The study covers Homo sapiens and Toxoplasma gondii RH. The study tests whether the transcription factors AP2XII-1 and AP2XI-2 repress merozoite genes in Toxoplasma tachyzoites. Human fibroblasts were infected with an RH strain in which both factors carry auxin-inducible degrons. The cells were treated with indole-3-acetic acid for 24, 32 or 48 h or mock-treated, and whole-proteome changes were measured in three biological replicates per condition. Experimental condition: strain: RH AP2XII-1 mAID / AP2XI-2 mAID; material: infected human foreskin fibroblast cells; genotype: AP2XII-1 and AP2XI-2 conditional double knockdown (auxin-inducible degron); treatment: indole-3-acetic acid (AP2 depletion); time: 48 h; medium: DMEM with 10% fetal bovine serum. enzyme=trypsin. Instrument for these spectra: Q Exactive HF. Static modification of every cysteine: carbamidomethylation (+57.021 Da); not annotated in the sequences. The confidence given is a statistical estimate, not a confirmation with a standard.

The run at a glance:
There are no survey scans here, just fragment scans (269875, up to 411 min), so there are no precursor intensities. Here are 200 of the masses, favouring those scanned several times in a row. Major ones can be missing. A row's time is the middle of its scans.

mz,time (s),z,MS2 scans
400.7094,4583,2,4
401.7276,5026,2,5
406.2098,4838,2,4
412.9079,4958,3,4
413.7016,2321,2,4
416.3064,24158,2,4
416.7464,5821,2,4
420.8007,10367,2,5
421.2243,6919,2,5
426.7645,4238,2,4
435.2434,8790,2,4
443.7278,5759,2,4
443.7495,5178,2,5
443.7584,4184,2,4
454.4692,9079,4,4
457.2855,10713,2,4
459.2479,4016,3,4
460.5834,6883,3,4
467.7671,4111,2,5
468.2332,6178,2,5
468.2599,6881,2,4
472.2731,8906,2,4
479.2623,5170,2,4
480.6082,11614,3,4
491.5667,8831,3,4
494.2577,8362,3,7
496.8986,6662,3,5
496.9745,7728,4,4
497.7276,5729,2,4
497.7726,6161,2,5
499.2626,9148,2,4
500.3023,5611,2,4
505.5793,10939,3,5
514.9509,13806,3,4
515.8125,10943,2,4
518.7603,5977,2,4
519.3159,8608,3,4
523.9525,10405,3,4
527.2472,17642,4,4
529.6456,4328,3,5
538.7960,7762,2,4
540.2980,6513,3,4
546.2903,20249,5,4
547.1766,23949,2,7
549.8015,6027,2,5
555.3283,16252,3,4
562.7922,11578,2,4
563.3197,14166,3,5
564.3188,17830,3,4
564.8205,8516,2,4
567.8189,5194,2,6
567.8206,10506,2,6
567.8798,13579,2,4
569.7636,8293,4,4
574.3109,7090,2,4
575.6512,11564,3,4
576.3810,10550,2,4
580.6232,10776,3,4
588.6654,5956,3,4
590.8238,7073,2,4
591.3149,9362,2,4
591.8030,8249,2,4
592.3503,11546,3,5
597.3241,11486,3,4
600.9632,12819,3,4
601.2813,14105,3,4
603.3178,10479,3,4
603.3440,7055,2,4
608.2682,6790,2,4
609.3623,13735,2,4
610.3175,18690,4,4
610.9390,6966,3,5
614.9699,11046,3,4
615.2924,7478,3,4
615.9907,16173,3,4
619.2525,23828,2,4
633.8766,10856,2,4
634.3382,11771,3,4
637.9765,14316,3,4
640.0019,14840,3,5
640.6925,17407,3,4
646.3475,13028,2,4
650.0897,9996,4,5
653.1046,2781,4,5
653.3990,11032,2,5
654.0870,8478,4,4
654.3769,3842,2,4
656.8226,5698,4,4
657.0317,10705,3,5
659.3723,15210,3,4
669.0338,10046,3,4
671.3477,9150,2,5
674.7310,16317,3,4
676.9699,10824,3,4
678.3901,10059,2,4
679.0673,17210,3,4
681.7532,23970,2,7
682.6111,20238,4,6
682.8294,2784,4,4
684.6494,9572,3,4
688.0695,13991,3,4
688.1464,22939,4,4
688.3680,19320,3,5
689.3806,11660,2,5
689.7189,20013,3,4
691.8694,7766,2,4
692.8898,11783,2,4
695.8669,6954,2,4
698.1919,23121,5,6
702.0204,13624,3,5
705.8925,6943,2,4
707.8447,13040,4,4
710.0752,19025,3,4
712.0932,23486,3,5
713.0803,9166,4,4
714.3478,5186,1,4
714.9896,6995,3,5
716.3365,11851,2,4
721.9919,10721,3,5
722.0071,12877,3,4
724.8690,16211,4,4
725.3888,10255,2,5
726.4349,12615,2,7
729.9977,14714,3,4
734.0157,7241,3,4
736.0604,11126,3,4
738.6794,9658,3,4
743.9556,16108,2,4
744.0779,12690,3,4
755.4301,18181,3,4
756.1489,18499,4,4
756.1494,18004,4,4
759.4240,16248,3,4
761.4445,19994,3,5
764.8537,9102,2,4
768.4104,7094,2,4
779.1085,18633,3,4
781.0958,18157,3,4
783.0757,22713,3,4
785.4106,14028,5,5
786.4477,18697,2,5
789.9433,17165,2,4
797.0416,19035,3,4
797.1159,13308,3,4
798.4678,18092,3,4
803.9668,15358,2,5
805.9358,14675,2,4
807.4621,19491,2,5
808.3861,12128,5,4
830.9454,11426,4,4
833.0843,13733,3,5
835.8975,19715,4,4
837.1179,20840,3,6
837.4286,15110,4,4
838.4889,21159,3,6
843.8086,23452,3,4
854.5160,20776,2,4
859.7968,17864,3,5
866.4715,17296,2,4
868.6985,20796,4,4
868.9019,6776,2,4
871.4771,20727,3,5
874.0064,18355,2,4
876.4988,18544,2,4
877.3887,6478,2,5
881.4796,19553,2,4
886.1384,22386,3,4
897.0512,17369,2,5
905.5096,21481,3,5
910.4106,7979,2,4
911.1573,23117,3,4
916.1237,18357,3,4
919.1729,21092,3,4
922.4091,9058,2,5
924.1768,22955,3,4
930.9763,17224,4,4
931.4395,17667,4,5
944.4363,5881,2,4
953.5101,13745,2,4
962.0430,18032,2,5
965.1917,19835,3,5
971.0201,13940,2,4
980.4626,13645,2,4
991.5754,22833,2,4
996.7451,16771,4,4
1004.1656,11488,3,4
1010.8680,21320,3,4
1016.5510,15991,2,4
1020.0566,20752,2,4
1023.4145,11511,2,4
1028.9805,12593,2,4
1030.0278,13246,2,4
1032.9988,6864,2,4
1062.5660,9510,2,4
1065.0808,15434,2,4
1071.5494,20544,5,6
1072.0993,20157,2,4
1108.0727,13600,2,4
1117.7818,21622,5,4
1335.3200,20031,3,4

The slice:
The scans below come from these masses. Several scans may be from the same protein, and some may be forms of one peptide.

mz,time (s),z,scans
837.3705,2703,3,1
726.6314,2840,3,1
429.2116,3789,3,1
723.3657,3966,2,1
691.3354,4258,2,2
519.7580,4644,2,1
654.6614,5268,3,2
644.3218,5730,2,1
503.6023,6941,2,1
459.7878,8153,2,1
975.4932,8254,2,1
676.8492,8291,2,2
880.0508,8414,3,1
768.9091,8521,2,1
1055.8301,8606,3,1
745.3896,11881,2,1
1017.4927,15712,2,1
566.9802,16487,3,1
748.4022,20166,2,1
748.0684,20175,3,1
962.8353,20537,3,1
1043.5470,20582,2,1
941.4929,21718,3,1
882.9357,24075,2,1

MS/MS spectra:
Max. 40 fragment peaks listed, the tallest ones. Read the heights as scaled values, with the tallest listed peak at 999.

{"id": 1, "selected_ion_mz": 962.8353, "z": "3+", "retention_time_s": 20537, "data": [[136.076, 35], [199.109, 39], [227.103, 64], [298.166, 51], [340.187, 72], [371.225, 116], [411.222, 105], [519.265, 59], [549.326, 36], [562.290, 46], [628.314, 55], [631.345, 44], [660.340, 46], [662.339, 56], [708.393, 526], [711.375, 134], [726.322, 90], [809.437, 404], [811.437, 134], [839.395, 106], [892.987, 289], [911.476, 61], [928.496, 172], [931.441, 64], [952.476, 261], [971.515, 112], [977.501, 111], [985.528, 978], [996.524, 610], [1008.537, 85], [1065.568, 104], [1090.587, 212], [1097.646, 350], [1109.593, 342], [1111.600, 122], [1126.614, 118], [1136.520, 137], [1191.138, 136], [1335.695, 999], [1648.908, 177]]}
Interpreted peaks: 726.322 b6, 839.395 b7 +I, 952.476 b8 +I, 1065.568 b9 +I, 711.375 b12^2 +EQV, 892.987 b15^2 +IIH, 928.496 b16^2 +A, 985.528 b17^2 +N, 1090.587 b19^2 +PI, 411.222 internal PIAE
ID: NRPENDIIIEQVIIHANPIAEMDQL at M+1 0.85
From: Peptidyl-prolyl cis-trans isomerase (BN1205_083110, B9QDZ4, Toxoplasma gondii)

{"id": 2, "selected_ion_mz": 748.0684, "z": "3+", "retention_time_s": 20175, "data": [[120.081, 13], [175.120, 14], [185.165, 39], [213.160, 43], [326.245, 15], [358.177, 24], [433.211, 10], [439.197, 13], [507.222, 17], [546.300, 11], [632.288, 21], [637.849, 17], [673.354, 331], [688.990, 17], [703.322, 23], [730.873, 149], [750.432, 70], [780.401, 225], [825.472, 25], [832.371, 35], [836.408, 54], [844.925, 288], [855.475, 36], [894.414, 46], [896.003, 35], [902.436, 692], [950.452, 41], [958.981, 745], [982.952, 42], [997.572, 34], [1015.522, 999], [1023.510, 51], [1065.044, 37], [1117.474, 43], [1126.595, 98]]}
Interpreted peaks: 175.120 y1 +R, 673.354 y12^2, 730.873 y13^2 +D, 780.401 y14^2 +V, 844.925 y15^2 +E, 902.436 y16^2 +D, 958.981 y17^2 +L, 1015.522 y18^2 +I, 213.160 b2 +IV, 326.245 b3 +I, 825.472 y7-NH3, 1126.595 y10-NH3, 836.408 y15-NH3^2, 185.165 a2
ID: IVILDEVDAMTEAAQQALRR 0.90
From: Putative replication factor C subunit 4 (BN1205_008820, A0A125YWJ9, Toxoplasma gondii)

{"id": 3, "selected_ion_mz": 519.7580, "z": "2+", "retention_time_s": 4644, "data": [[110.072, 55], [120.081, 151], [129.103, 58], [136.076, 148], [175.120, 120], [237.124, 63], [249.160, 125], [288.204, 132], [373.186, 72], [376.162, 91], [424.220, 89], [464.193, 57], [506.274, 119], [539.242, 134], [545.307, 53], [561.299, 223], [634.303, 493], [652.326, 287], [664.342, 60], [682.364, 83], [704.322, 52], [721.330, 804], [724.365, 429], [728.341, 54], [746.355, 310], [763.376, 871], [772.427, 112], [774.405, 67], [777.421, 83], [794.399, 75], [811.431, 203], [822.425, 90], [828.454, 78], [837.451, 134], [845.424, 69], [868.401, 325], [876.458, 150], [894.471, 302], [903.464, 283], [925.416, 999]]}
Interpreted peaks: 175.120 y1 +R, 464.193 y3 +CE, 634.303 y5 +GL, 721.330 y6 +S, 868.401 y7 +F, 925.416 y8 +G, 120.081 Imm-F
ID: LGFSGLCER 0.99
From: Putative transporter (BN1205_003370, B9PQV4, Toxoplasma gondii)

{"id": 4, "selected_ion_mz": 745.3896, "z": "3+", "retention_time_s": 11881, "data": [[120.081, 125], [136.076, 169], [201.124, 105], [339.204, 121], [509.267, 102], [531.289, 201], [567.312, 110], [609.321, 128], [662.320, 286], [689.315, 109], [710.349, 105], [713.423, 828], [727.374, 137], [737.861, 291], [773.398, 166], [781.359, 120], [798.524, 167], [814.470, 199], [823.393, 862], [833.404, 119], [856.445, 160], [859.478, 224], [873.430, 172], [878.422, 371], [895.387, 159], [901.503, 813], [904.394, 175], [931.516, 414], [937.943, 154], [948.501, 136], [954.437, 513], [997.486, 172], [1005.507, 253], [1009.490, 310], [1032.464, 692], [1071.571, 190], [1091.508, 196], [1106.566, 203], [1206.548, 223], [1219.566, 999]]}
Interpreted peaks: 713.423 y6, 814.470 y7 +T, 901.503 y8 +S, 873.430 b8, 1091.508 b10 +MS, 1219.566 b12 +AG, 710.349 b14^2 +LS, 948.501 y18-H2O^2, 339.204 internal PLQ, 567.312 internal PLQLD, 136.076 Imm-Y
ID: YVGLAHMTMSAGLSTPLQLDK at M+1 0.90
From: Putative replication factor C subunit 4 (BN1205_008820, A0A125YWJ9, Toxoplasma gondii)

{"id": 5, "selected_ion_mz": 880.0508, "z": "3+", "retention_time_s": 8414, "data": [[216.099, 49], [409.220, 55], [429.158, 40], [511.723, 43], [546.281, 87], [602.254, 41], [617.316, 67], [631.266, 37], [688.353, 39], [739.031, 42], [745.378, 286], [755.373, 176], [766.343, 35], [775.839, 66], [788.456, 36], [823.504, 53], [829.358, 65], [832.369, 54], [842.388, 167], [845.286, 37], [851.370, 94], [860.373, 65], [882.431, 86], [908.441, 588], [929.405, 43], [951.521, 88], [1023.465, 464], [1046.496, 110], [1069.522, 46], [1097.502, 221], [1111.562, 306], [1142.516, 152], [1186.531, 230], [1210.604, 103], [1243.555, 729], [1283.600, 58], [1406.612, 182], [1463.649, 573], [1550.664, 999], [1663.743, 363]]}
Interpreted peaks: 409.220 y3 +SFR, 546.281 y4 +H, 617.316 y5 +A, 688.353 y6 +A, 745.378 y7 +G, 908.441 y8 +Y, 1023.465 y9 +D, 1186.531 y10 +Y, 1243.555 y11 +G, 1406.612 y12 +Y, 1463.649 y13 +G, 1550.664 y14 +S, 775.839 y14^2, 1663.743 y15 +L, 832.369 y15^2, 216.099 b2 +TN, 845.286 b8-NH3
ID: TNESEDDALLSGYGYDYGAAHSFR 0.99
From: Microneme protein MIC7 (TGVEG_261780, A0A125YX19, Toxoplasma gondii)

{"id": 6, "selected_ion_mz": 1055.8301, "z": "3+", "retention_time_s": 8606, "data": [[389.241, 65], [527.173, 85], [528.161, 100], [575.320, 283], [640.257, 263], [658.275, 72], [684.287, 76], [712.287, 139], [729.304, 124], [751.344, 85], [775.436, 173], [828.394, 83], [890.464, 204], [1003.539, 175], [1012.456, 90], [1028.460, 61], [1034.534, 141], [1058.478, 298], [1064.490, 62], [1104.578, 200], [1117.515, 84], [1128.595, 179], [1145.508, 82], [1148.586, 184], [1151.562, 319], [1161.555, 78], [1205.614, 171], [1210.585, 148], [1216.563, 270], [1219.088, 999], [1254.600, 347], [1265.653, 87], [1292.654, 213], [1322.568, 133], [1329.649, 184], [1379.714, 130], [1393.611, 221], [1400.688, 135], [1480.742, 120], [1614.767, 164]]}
Interpreted peaks: 389.241 y3 +IEK, 575.320 y4 +W, 775.436 y6 +SI, 890.464 y7 +D, 1003.539 y8 +L, 1104.578 y9 +T, 1292.654 y11 +ST, 1379.714 y12 +S, 1480.742 y13 +T, 1219.088 y22^2, 1254.600 y23^2 +A, 658.275 b6, 729.304 b7 +A, 1161.555 y21-H2O^2, 1210.585 y22-NH3^2, 527.173 b5-H2O, 528.161 b5-NH3, 640.257 b6-H2O, 712.287 b7-NH3
ID: EGDENLAPQSQSGKDETSSTTLDSIWIEK 0.90
From: Putative replication factor C subunit 4 (BN1205_008820, A0A125YWJ9, Toxoplasma gondii)

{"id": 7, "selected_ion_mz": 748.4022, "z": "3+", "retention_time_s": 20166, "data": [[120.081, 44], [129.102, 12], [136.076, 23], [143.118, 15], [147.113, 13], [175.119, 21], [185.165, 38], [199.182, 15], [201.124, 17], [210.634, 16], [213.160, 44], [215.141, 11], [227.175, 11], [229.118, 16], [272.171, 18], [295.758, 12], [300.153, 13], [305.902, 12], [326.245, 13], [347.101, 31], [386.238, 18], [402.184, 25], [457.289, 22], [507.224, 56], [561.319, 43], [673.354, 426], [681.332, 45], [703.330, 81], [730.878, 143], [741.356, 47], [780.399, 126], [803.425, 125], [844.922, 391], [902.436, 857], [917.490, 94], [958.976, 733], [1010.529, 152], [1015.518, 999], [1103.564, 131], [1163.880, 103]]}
Interpreted peaks: 175.119 y1 +R, 386.238 y6^2, 673.354 y12^2, 730.878 y13^2 +D, 780.399 y14^2 +V, 844.922 y15^2 +E, 902.436 y16^2 +D, 958.976 y17^2 +L, 1015.518 y18^2 +I, 213.160 b2 +IV, 326.245 b3 +I, 185.165 a2, 199.182 internal IL-CO, 201.124 internal LD-CO, 227.175 internal IL, 229.118 internal LD
ID: IVILDEVDAMTEAAQQALRR at M+1 0.90
From: Putative replication factor C subunit 4 (BN1205_008820, A0A125YWJ9, Toxoplasma gondii)

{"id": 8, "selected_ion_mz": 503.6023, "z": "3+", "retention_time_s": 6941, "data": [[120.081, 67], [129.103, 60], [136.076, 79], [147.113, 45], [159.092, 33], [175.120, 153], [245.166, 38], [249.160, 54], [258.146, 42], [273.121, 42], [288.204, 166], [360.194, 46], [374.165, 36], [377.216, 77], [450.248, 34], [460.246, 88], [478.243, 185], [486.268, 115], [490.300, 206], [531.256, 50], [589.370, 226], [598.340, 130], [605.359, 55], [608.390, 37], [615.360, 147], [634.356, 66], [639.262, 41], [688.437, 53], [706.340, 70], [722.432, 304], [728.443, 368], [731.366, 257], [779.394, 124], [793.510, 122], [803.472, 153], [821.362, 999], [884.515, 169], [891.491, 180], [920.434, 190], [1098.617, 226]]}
Interpreted peaks: 175.120 y1 +R, 377.216 y3 +TT, 490.300 y4 +L, 589.370 y5 +V, 688.437 y6 +V, 803.472 y7 +D, 478.243 b4, 706.340 b6 +PM, 821.362 b7 +D, 920.434 b8 +V, 450.248 a4, 136.076 Imm-Y
ID: RGYTPMDVVLTTR 0.99
From: Putative replication factor C subunit 4 (BN1205_008820, A0A125YWJ9, Toxoplasma gondii)

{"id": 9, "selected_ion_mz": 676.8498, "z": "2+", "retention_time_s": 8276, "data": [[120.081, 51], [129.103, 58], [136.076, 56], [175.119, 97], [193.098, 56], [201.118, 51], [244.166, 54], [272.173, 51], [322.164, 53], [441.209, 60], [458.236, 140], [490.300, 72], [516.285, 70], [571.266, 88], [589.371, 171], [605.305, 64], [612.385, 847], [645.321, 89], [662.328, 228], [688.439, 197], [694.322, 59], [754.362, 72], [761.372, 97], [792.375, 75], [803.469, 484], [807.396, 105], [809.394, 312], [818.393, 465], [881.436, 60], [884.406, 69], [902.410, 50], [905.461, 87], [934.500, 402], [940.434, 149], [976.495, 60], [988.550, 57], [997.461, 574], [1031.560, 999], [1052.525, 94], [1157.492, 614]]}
Relative to scan 8, the neutral mass is about 156.10 Da lighter. The peaks in common include that scan's y1, y4, y5, y6 and y7.
Interpreted peaks: 175.119 y1 +R, 490.300 y4 +LTT, 589.371 y5 +V, 688.439 y6 +V, 803.469 y7 +D, 934.500 y8 +M, 1031.560 y9 +P, 516.285 y9^2, 976.495 b9, 193.098 a2, 136.076 Imm-Y
ID: GYTPMDVVLTTR 0.99
From: Putative replication factor C subunit 4 (BN1205_008820, A0A125YWJ9, Toxoplasma gondii)

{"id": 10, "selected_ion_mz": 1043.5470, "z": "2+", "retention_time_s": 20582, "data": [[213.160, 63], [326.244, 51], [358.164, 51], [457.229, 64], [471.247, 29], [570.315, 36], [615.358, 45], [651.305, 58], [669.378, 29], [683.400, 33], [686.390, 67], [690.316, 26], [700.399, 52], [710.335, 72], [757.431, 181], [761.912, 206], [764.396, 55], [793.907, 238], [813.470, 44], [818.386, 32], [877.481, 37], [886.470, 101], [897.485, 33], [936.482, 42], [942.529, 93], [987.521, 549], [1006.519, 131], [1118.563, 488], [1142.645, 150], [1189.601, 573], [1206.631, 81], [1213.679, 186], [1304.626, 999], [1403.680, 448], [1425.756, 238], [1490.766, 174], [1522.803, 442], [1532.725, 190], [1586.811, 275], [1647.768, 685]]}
Interpreted peaks: 615.358 y5, 686.390 y6 +A, 757.431 y7 +A, 886.470 y8 +E, 987.521 y9 +T, 1118.563 y10 +M, 1189.601 y11 +A, 1304.626 y12 +D, 1403.680 y13 +V, 1532.725 y14 +E, 1647.768 y15 +D, 213.160 b2 +IV, 326.244 b3 +I, 683.400 b6 +LDE, 897.485 b8 +VD, 669.378 y6-NH3, 358.164 internal LDE, 457.229 internal LDEV, 471.247 internal ILDE
ID: IVILDEVDAMTEAAQQALR 0.99
From: Putative replication factor C subunit 4 (BN1205_008820, A0A125YWJ9, Toxoplasma gondii)
Further peaks fit a co-eluting peptide: ISQEFTQQFFGNLPPDASLEILTDM[Oxidation]LR, charge 3, m/z 1042.86; its peaks: 764.396 y6, 877.481 y7, 1006.519 y8, 1206.631 y10, 1586.811 y14

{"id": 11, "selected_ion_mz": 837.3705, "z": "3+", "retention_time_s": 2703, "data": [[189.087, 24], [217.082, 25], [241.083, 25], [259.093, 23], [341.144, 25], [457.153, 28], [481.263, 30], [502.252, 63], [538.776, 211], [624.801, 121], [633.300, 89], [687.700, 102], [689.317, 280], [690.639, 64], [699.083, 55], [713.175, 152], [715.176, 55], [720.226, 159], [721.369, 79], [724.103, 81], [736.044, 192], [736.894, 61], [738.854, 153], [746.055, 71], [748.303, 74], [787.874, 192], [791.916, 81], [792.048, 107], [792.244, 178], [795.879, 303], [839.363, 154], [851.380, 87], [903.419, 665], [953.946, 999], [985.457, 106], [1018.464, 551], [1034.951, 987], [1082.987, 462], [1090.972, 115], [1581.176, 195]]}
Interpreted peaks: 481.263 y9^2, 538.776 y10^2 +D, 624.801 y12^2 +GD, 689.317 y13^2 +E, 738.854 y14^2 +V, 795.879 y15^2 +N, 903.419 y17^2 +SQ, 953.946 y18^2 +T, 1018.464 y19^2 +E, 1082.987 y20^2 +E, 217.082 b2 +ES, 457.153 b4-H2O, 189.087 a2, 241.083 internal EE-H2O, 259.093 internal EE
ID: ESEEETSQNVEGDDRVSGTASQR 0.99
From: Uroporphyrinogen-III synthase (TGRH88_066880, A0A7J6K228, Toxoplasma gondii)

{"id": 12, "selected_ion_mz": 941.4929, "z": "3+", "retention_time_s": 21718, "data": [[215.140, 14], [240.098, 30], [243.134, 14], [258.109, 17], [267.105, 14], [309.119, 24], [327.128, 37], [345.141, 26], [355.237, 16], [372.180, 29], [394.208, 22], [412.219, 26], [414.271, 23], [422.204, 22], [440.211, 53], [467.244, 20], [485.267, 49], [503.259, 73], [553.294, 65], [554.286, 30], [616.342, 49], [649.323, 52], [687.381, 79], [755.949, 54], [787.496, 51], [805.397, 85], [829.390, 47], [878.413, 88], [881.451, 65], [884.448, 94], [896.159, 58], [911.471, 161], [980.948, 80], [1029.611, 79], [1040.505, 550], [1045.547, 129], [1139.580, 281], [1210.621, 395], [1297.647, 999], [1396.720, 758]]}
Interpreted peaks: 503.259 y5, 616.342 y6 +I, 687.381 y7 +A, 911.471 y9 +SH, 1040.505 y10 +E, 1139.580 y11 +V, 1210.621 y12 +A, 1297.647 y13 +S, 649.323 y13^2, 1396.720 y14 +V, 884.448 y18^2, 258.109 b2 +EQ, 345.141 b3 +S, 829.390 b7, 240.098 b2-H2O, 327.128 b3-H2O, 440.211 b4-H2O, 553.294 b5-H2O, 554.286 b5-NH3, 215.140 internal LE-CO, 243.134 internal LE
ID: EQSILEELLASNVVSAVESHAIGSSPR 0.99
From: Uroporphyrinogen-III synthase (TGRH88_066880, A0A7J6K228, Toxoplasma gondii)

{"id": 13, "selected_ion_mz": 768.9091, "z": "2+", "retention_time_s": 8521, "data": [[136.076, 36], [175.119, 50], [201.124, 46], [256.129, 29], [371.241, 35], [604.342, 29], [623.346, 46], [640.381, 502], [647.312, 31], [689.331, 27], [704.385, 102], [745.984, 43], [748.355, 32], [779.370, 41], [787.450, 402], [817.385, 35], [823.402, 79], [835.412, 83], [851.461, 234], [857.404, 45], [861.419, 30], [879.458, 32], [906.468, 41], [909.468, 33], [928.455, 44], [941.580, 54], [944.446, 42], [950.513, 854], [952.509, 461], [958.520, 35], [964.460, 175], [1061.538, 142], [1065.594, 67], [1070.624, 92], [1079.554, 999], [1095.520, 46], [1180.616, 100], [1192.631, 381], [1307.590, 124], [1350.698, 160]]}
Interpreted peaks: 175.119 y1 +R, 371.241 y3 +PV, 640.381 y6 +PTA, 787.450 y7 +F, 950.513 y8 +Y, 1079.554 y9 +E, 1192.631 y10 +L, 1350.698 y12 +SA, 1095.520 b10, 623.346 y6-NH3, 1061.538 y9-H2O, 256.129 b3-H2O, 136.076 Imm-Y
ID: VSSALEYFPTAPVR 0.99
From: Putative transporter (BN1205_003370, B9PQV4, Toxoplasma gondii)

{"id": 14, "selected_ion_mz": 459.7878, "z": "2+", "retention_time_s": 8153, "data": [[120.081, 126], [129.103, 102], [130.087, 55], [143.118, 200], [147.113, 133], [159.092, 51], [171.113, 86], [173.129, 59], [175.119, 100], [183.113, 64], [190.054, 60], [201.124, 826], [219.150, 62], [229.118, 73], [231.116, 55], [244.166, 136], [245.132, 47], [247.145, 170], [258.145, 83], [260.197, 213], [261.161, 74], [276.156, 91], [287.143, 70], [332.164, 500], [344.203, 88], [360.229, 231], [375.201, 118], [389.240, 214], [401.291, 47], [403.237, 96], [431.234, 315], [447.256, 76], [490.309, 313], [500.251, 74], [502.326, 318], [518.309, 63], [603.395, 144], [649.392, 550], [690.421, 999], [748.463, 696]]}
Interpreted peaks: 147.113 y1 +K, 276.156 y2 +E, 389.240 y3 +L, 502.326 y4 +L, 649.392 y5 +F, 748.463 y6 +V, 171.113 b2 +AV, 129.103 y1-H2O, 130.087 y1-NH3, 258.145 y2-H2O, 143.118 a2, 360.229 internal VFL, 120.081 Imm-F
ID: AVVFLLEK 0.99
From: Epimerase family protein (BN1205_005720, A0A125YV40, Toxoplasma gondii)

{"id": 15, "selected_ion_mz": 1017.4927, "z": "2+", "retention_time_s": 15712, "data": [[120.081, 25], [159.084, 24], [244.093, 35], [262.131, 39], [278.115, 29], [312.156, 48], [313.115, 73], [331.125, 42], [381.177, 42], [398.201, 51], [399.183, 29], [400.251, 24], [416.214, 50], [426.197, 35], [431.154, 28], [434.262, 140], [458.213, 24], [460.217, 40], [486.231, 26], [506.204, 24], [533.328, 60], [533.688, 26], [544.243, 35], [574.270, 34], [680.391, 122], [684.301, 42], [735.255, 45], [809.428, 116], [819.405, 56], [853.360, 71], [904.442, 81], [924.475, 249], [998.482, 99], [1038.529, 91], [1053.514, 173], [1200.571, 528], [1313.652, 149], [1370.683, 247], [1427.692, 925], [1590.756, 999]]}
Interpreted peaks: 434.262 y4, 533.328 y5 +V, 680.391 y6 +F, 809.428 y7 +E, 924.475 y8 +D, 1053.514 y9 +E, 1200.571 y10 +F, 1313.652 y11 +L, 1370.683 y12 +G, 1427.692 y13 +G, 1590.756 y14 +Y, 244.093 b3 +GGE, 331.125 b4 +S, 313.115 b4-H2O, 426.197 b5-H2O, 278.115 internal YGG, 120.081 Imm-F
ID: GGESIYGGLFEDEFVSSLK 0.99
From: Peptidyl-prolyl cis-trans isomerase (BN1205_083110, B9QDZ4, Toxoplasma gondii)

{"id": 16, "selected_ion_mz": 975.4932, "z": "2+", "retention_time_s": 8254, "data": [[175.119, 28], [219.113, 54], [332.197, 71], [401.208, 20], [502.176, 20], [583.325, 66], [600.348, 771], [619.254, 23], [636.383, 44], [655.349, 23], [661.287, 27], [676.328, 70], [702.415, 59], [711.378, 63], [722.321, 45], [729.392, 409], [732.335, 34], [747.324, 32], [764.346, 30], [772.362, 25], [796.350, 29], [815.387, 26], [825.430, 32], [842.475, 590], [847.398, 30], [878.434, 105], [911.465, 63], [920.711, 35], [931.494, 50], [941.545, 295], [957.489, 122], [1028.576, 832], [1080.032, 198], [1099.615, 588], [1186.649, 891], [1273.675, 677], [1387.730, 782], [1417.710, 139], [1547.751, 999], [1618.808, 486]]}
Interpreted peaks: 175.119 y1 +R, 600.348 y5, 729.392 y6 +E, 842.475 y7 +I, 941.545 y8 +V, 1028.576 y9 +S, 1099.615 y10 +A, 1186.649 y11 +S, 1273.675 y12 +S, 1387.730 y13 +N, 1547.751 y14 +C, 219.113 b2 +FA, 332.197 b3 +L, 764.346 b7, 583.325 y5-NH3, 711.378 y6-H2O
ID: FALACNSSASVIEPLQSR 0.99
From: Putative replication factor C subunit 4 (BN1205_008820, A0A125YWJ9, Toxoplasma gondii)

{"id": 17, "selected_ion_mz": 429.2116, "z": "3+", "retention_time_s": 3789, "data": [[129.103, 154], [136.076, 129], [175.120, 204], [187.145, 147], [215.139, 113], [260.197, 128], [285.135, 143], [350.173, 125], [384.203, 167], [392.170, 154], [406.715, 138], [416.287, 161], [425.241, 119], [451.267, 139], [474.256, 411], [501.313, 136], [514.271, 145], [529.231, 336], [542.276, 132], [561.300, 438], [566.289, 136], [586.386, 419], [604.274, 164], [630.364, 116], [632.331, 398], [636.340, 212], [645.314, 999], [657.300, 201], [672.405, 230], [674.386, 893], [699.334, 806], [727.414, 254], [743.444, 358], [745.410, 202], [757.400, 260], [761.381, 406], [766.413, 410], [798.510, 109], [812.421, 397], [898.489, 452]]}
Interpreted peaks: 175.120 y1 +R, 392.170 y3 +CG, 529.231 y4 +H, 699.334 y6 +GL, 350.173 y6^2, 812.421 y7 +L, 406.715 y7^2, 757.400 b7
ID: ACELLGLHCGR 0.99
From: Microneme protein MIC7 (TGVEG_261780, A0A125YX19, Toxoplasma gondii)

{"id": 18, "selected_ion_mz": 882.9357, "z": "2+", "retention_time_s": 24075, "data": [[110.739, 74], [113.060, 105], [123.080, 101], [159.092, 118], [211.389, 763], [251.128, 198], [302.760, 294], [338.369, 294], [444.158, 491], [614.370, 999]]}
Interpreted peaks: -
ID: no reliable match

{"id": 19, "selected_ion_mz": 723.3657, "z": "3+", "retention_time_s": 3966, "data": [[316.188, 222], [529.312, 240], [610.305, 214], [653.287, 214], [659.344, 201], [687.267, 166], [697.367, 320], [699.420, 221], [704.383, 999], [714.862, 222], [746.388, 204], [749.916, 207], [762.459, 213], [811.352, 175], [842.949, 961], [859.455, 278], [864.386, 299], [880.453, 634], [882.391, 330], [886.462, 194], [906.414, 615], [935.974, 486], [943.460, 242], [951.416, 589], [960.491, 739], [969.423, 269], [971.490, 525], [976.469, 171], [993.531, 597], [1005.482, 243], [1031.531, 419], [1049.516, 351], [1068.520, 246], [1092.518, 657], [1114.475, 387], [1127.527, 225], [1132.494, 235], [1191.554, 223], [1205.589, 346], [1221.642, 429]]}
Interpreted peaks: 749.916 y15^2, 842.949 y17^2 +GE, 935.974 y19^2 +GE, 971.490 y20^2 +A, 1005.482 b10-NH3
ID: EPAGEGEVRPVAGDIEGVSATK 0.60
From: Uroporphyrinogen-III synthase (TGRH88_066880, A0A7J6K228, Toxoplasma gondii), if the peptide is right
Further peaks fit a co-eluting peptide: NHCGIASAASYPTV, charge 2, m/z 724.34; its peaks: 316.188 y3, 811.352 b8, 882.391 b9, 969.423 b10

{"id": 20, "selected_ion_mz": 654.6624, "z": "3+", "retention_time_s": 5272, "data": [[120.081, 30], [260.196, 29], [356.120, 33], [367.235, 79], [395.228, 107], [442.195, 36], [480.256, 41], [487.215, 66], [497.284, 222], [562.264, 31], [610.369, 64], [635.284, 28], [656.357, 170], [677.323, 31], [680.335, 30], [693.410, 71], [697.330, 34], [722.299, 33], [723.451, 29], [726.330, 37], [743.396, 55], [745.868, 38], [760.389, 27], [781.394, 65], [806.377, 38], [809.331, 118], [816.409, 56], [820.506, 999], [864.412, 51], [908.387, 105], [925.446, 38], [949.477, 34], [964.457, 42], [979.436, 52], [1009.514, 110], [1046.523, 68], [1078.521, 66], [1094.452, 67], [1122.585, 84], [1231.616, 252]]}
Interpreted peaks: 693.410 y7, 1009.514 y10 +DNS, 1122.585 y11 +L, 677.323 b6
ID: LPSDTYYLDNSPHALAGK 0.60
From: Ferredoxin-fold anticodon binding domain-containing protein (BN1205_008710, V5B1C6, Toxoplasma gondii), if the peptide is right

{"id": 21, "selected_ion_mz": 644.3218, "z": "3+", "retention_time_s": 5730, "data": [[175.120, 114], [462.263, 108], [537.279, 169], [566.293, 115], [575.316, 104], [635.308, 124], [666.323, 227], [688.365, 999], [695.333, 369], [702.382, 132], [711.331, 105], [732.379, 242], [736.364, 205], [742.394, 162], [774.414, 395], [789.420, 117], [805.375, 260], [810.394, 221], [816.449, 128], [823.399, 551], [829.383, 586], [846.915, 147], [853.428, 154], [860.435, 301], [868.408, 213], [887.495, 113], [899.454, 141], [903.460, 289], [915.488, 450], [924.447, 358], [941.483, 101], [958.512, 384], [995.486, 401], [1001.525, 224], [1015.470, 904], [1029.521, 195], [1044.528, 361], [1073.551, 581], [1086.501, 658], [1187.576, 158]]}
Interpreted peaks: 175.120 y1 +R, 566.293 y4 +EVY, 695.333 y5 +E, 823.399 y6 +Q, 711.331 b6, 810.394 b7 +V, 924.447 b8 +N, 995.486 b9 +A, 805.375 y6-H2O, 666.323 y11-H2O^2
ID: TLTHEEVNALQEEVYR 0.99
From: Ferredoxin-fold anticodon binding domain-containing protein (BN1205_008710, V5B1C6, Toxoplasma gondii)

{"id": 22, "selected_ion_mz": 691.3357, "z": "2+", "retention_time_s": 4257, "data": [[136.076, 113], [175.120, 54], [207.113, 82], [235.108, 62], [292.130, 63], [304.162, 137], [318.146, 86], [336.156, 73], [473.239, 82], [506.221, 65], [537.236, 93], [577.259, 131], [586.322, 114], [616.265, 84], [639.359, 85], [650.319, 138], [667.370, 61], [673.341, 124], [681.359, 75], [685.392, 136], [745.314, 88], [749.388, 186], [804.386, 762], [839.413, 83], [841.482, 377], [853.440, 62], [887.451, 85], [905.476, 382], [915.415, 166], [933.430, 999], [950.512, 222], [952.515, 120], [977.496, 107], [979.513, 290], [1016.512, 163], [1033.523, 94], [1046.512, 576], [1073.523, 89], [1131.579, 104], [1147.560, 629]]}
Interpreted peaks: 175.120 y1 +R, 304.162 y2 +E, 506.221 y4 +SD, 577.259 y5 +A, 804.386 y7 +LN, 933.430 y8 +E, 1046.512 y9 +L, 1147.560 y10 +T, 235.108 b2 +AY, 336.156 b3 +T, 915.415 y8-H2O, 318.146 b3-H2O, 207.113 a2, 136.076 Imm-Y
ID: AYTLELNASDER 0.99
From: Putative replication factor C subunit 4 (BN1205_008820, A0A125YWJ9, Toxoplasma gondii)

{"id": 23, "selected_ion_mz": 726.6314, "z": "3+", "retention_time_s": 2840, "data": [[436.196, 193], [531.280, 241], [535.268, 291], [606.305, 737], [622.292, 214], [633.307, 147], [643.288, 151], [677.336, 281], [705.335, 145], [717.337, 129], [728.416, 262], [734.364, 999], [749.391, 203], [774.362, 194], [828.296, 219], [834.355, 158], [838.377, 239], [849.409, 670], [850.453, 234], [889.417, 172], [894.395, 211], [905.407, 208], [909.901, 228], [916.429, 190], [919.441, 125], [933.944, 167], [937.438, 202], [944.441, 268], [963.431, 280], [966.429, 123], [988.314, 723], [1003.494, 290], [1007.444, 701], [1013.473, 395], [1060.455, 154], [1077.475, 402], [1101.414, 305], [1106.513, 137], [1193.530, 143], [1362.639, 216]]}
Interpreted peaks: 436.196 y3 +TCR, 535.268 y4 +V, 606.305 y5 +A, 677.336 y6 +A, 734.364 y7 +G, 963.431 y9 +ND, 1077.475 y10 +N, 828.296 b8, 988.314 b9 +C, 1101.414 b10 +I, 717.337 y7-NH3, 1060.455 y10-NH3
ID: GGCAEHTDCINNDGAAVTCR 0.90
From: Microneme protein MIC7 (TGVEG_261780, A0A125YX19, Toxoplasma gondii)

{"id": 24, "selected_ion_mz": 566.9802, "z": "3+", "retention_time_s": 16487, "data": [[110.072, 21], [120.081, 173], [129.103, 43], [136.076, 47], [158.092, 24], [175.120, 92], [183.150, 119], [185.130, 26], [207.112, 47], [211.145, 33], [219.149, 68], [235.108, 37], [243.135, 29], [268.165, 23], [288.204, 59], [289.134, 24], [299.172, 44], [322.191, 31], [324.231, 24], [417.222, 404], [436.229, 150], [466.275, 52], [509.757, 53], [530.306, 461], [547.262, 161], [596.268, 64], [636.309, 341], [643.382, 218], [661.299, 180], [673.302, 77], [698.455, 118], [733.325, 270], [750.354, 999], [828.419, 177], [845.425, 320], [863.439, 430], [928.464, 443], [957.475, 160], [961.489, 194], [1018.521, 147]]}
Interpreted peaks: 175.120 y1 +R, 417.222 y4 +GGQ, 530.306 y5 +L, 957.475 b9, 158.092 y1-NH3, 299.172 internal LGQ
ID: MVLGQLADEVLLGGQR 0.90
From: Epimerase family protein (BN1205_005720, A0A125YV40, Toxoplasma gondii)

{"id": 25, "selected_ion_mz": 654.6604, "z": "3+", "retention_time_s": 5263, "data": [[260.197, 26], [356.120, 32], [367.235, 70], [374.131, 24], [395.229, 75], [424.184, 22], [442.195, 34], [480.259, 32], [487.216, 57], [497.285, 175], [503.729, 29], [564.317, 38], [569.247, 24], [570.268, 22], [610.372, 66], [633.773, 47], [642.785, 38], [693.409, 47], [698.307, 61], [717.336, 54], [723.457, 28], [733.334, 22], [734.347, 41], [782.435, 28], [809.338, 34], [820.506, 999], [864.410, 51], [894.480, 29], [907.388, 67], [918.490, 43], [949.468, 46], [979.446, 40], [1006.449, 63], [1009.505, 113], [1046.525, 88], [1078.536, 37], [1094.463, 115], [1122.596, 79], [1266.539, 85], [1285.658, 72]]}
Interpreted peaks: 693.409 y7, 894.480 y9 +NS, 1009.505 y10 +D, 1122.596 y11 +L, 1285.658 y12 +Y
ID: LPSDTYYLDNSPHALAGK 0.90
From: Ferredoxin-fold anticodon binding domain-containing protein (BN1205_008710, V5B1C6, Toxoplasma gondii)

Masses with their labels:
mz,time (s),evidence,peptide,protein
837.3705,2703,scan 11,ESEEETSQNVEGDDRVSGTASQR,Uroporphyrinogen-III synthase (A0A7J6K228)
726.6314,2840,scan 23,GGCAEHTDCINNDGAAVTCR,Microneme protein MIC7 (A0A125YX19)
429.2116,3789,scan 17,ACELLGLHCGR,Microneme protein MIC7 (A0A125YX19)
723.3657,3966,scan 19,EPAGEGEVRPVAGDIEGVSATK (uncertain),"Uroporphyrinogen-III synthase (A0A7J6K228), if the peptide is right"
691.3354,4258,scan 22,AYTLELNASDER,Putative replication factor C subunit 4 (A0A125YWJ9)
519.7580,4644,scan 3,LGFSGLCER,Putative transporter (B9PQV4)
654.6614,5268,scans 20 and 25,LPSDTYYLDNSPHALAGK,Ferredoxin-fold anticodon binding domain-containing protein (V5B1C6)
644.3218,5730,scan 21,TLTHEEVNALQEEVYR,Ferredoxin-fold anticodon binding domain-containing protein (V5B1C6)
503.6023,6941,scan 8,RGYTPMDVVLTTR,Putative replication factor C subunit 4 (A0A125YWJ9)
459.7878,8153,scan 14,AVVFLLEK,Epimerase family protein (A0A125YV40)
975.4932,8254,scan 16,FALACNSSASVIEPLQSR,Putative replication factor C subunit 4 (A0A125YWJ9)
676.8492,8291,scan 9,GYTPMDVVLTTR,Putative replication factor C subunit 4 (A0A125YWJ9)
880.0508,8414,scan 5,TNESEDDALLSGYGYDYGAAHSFR,Microneme protein MIC7 (A0A125YX19)
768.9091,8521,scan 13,VSSALEYFPTAPVR,Putative transporter (B9PQV4)
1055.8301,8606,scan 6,EGDENLAPQSQSGKDETSSTTLDSIWIEK,Putative replication factor C subunit 4 (A0A125YWJ9)
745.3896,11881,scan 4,YVGLAHMTMSAGLSTPLQLDK at M+1,Putative replication factor C subunit 4 (A0A125YWJ9)
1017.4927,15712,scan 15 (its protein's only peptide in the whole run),GGESIYGGLFEDEFVSSLK,Peptidyl-prolyl cis-trans isomerase (B9QDZ4) (rests on one peptide)
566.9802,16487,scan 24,MVLGQLADEVLLGGQR,Epimerase family protein (A0A125YV40)
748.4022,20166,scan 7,IVILDEVDAMTEAAQQALRR at M+1,Putative replication factor C subunit 4 (A0A125YWJ9)
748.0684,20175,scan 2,IVILDEVDAMTEAAQQALRR,Putative replication factor C subunit 4 (A0A125YWJ9)
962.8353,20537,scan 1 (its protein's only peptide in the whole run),NRPENDIIIEQVIIHANPIAEMDQL at M+1,Peptidyl-prolyl cis-trans isomerase (B9QDZ4) (rests on one peptide)
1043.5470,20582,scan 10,IVILDEVDAMTEAAQQALR,Putative replication factor C subunit 4 (A0A125YWJ9)
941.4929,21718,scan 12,EQSILEELLASNVVSAVESHAIGSSPR,Uroporphyrinogen-III synthase (A0A7J6K228)
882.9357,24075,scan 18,unknown,-

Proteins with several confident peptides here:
- Scans 1 and 15: 2 peptides of Peptidyl-prolyl cis-trans isomerase (BN1205_083110, B9QDZ4, Toxoplasma gondii). These scans cover residues 62-80 and 141-165 of its 165 residues.
- Scans 2, 4, 6, 7, 8, 9, 10, 16 and 22: 8 peptides of Putative replication factor C subunit 4 (BN1205_008820, A0A125YWJ9, Toxoplasma gondii). These scans cover residues 9-37, 96-107, 133-152, 163-180, 284-296 and 317-337 of its 351 residues.
- Scans 3 and 13: 2 peptides of Putative transporter (BN1205_003370, B9PQV4, Toxoplasma gondii). These scans cover residues 53-66 and 135-143 of its 728 residues.
- Scans 5, 17 and 23: 3 peptides of Microneme protein MIC7 (TGVEG_261780, A0A125YX19, Toxoplasma gondii). These scans cover residues 108-127, 238-248 and 316-339 of its 340 residues.
- Scans 11 and 12: 2 peptides of Uroporphyrinogen-III synthase (TGRH88_066880, A0A7J6K228, Toxoplasma gondii). These scans cover residues 416-438 and 1244-1270 of its 1275 residues. Scan 19 may belong here too.
- Scans 14 and 24: 2 peptides of Epimerase family protein (BN1205_005720, A0A125YV40, Toxoplasma gondii). These scans cover residues 444-451 and 500-515 of its 636 residues.
- Scans 21 and 25: 2 peptides of Ferredoxin-fold anticodon binding domain-containing protein (BN1205_008710, V5B1C6, Toxoplasma gondii). These scans cover residues 393-410 and 833-848 of its 859 residues. Scan 20 may belong here too.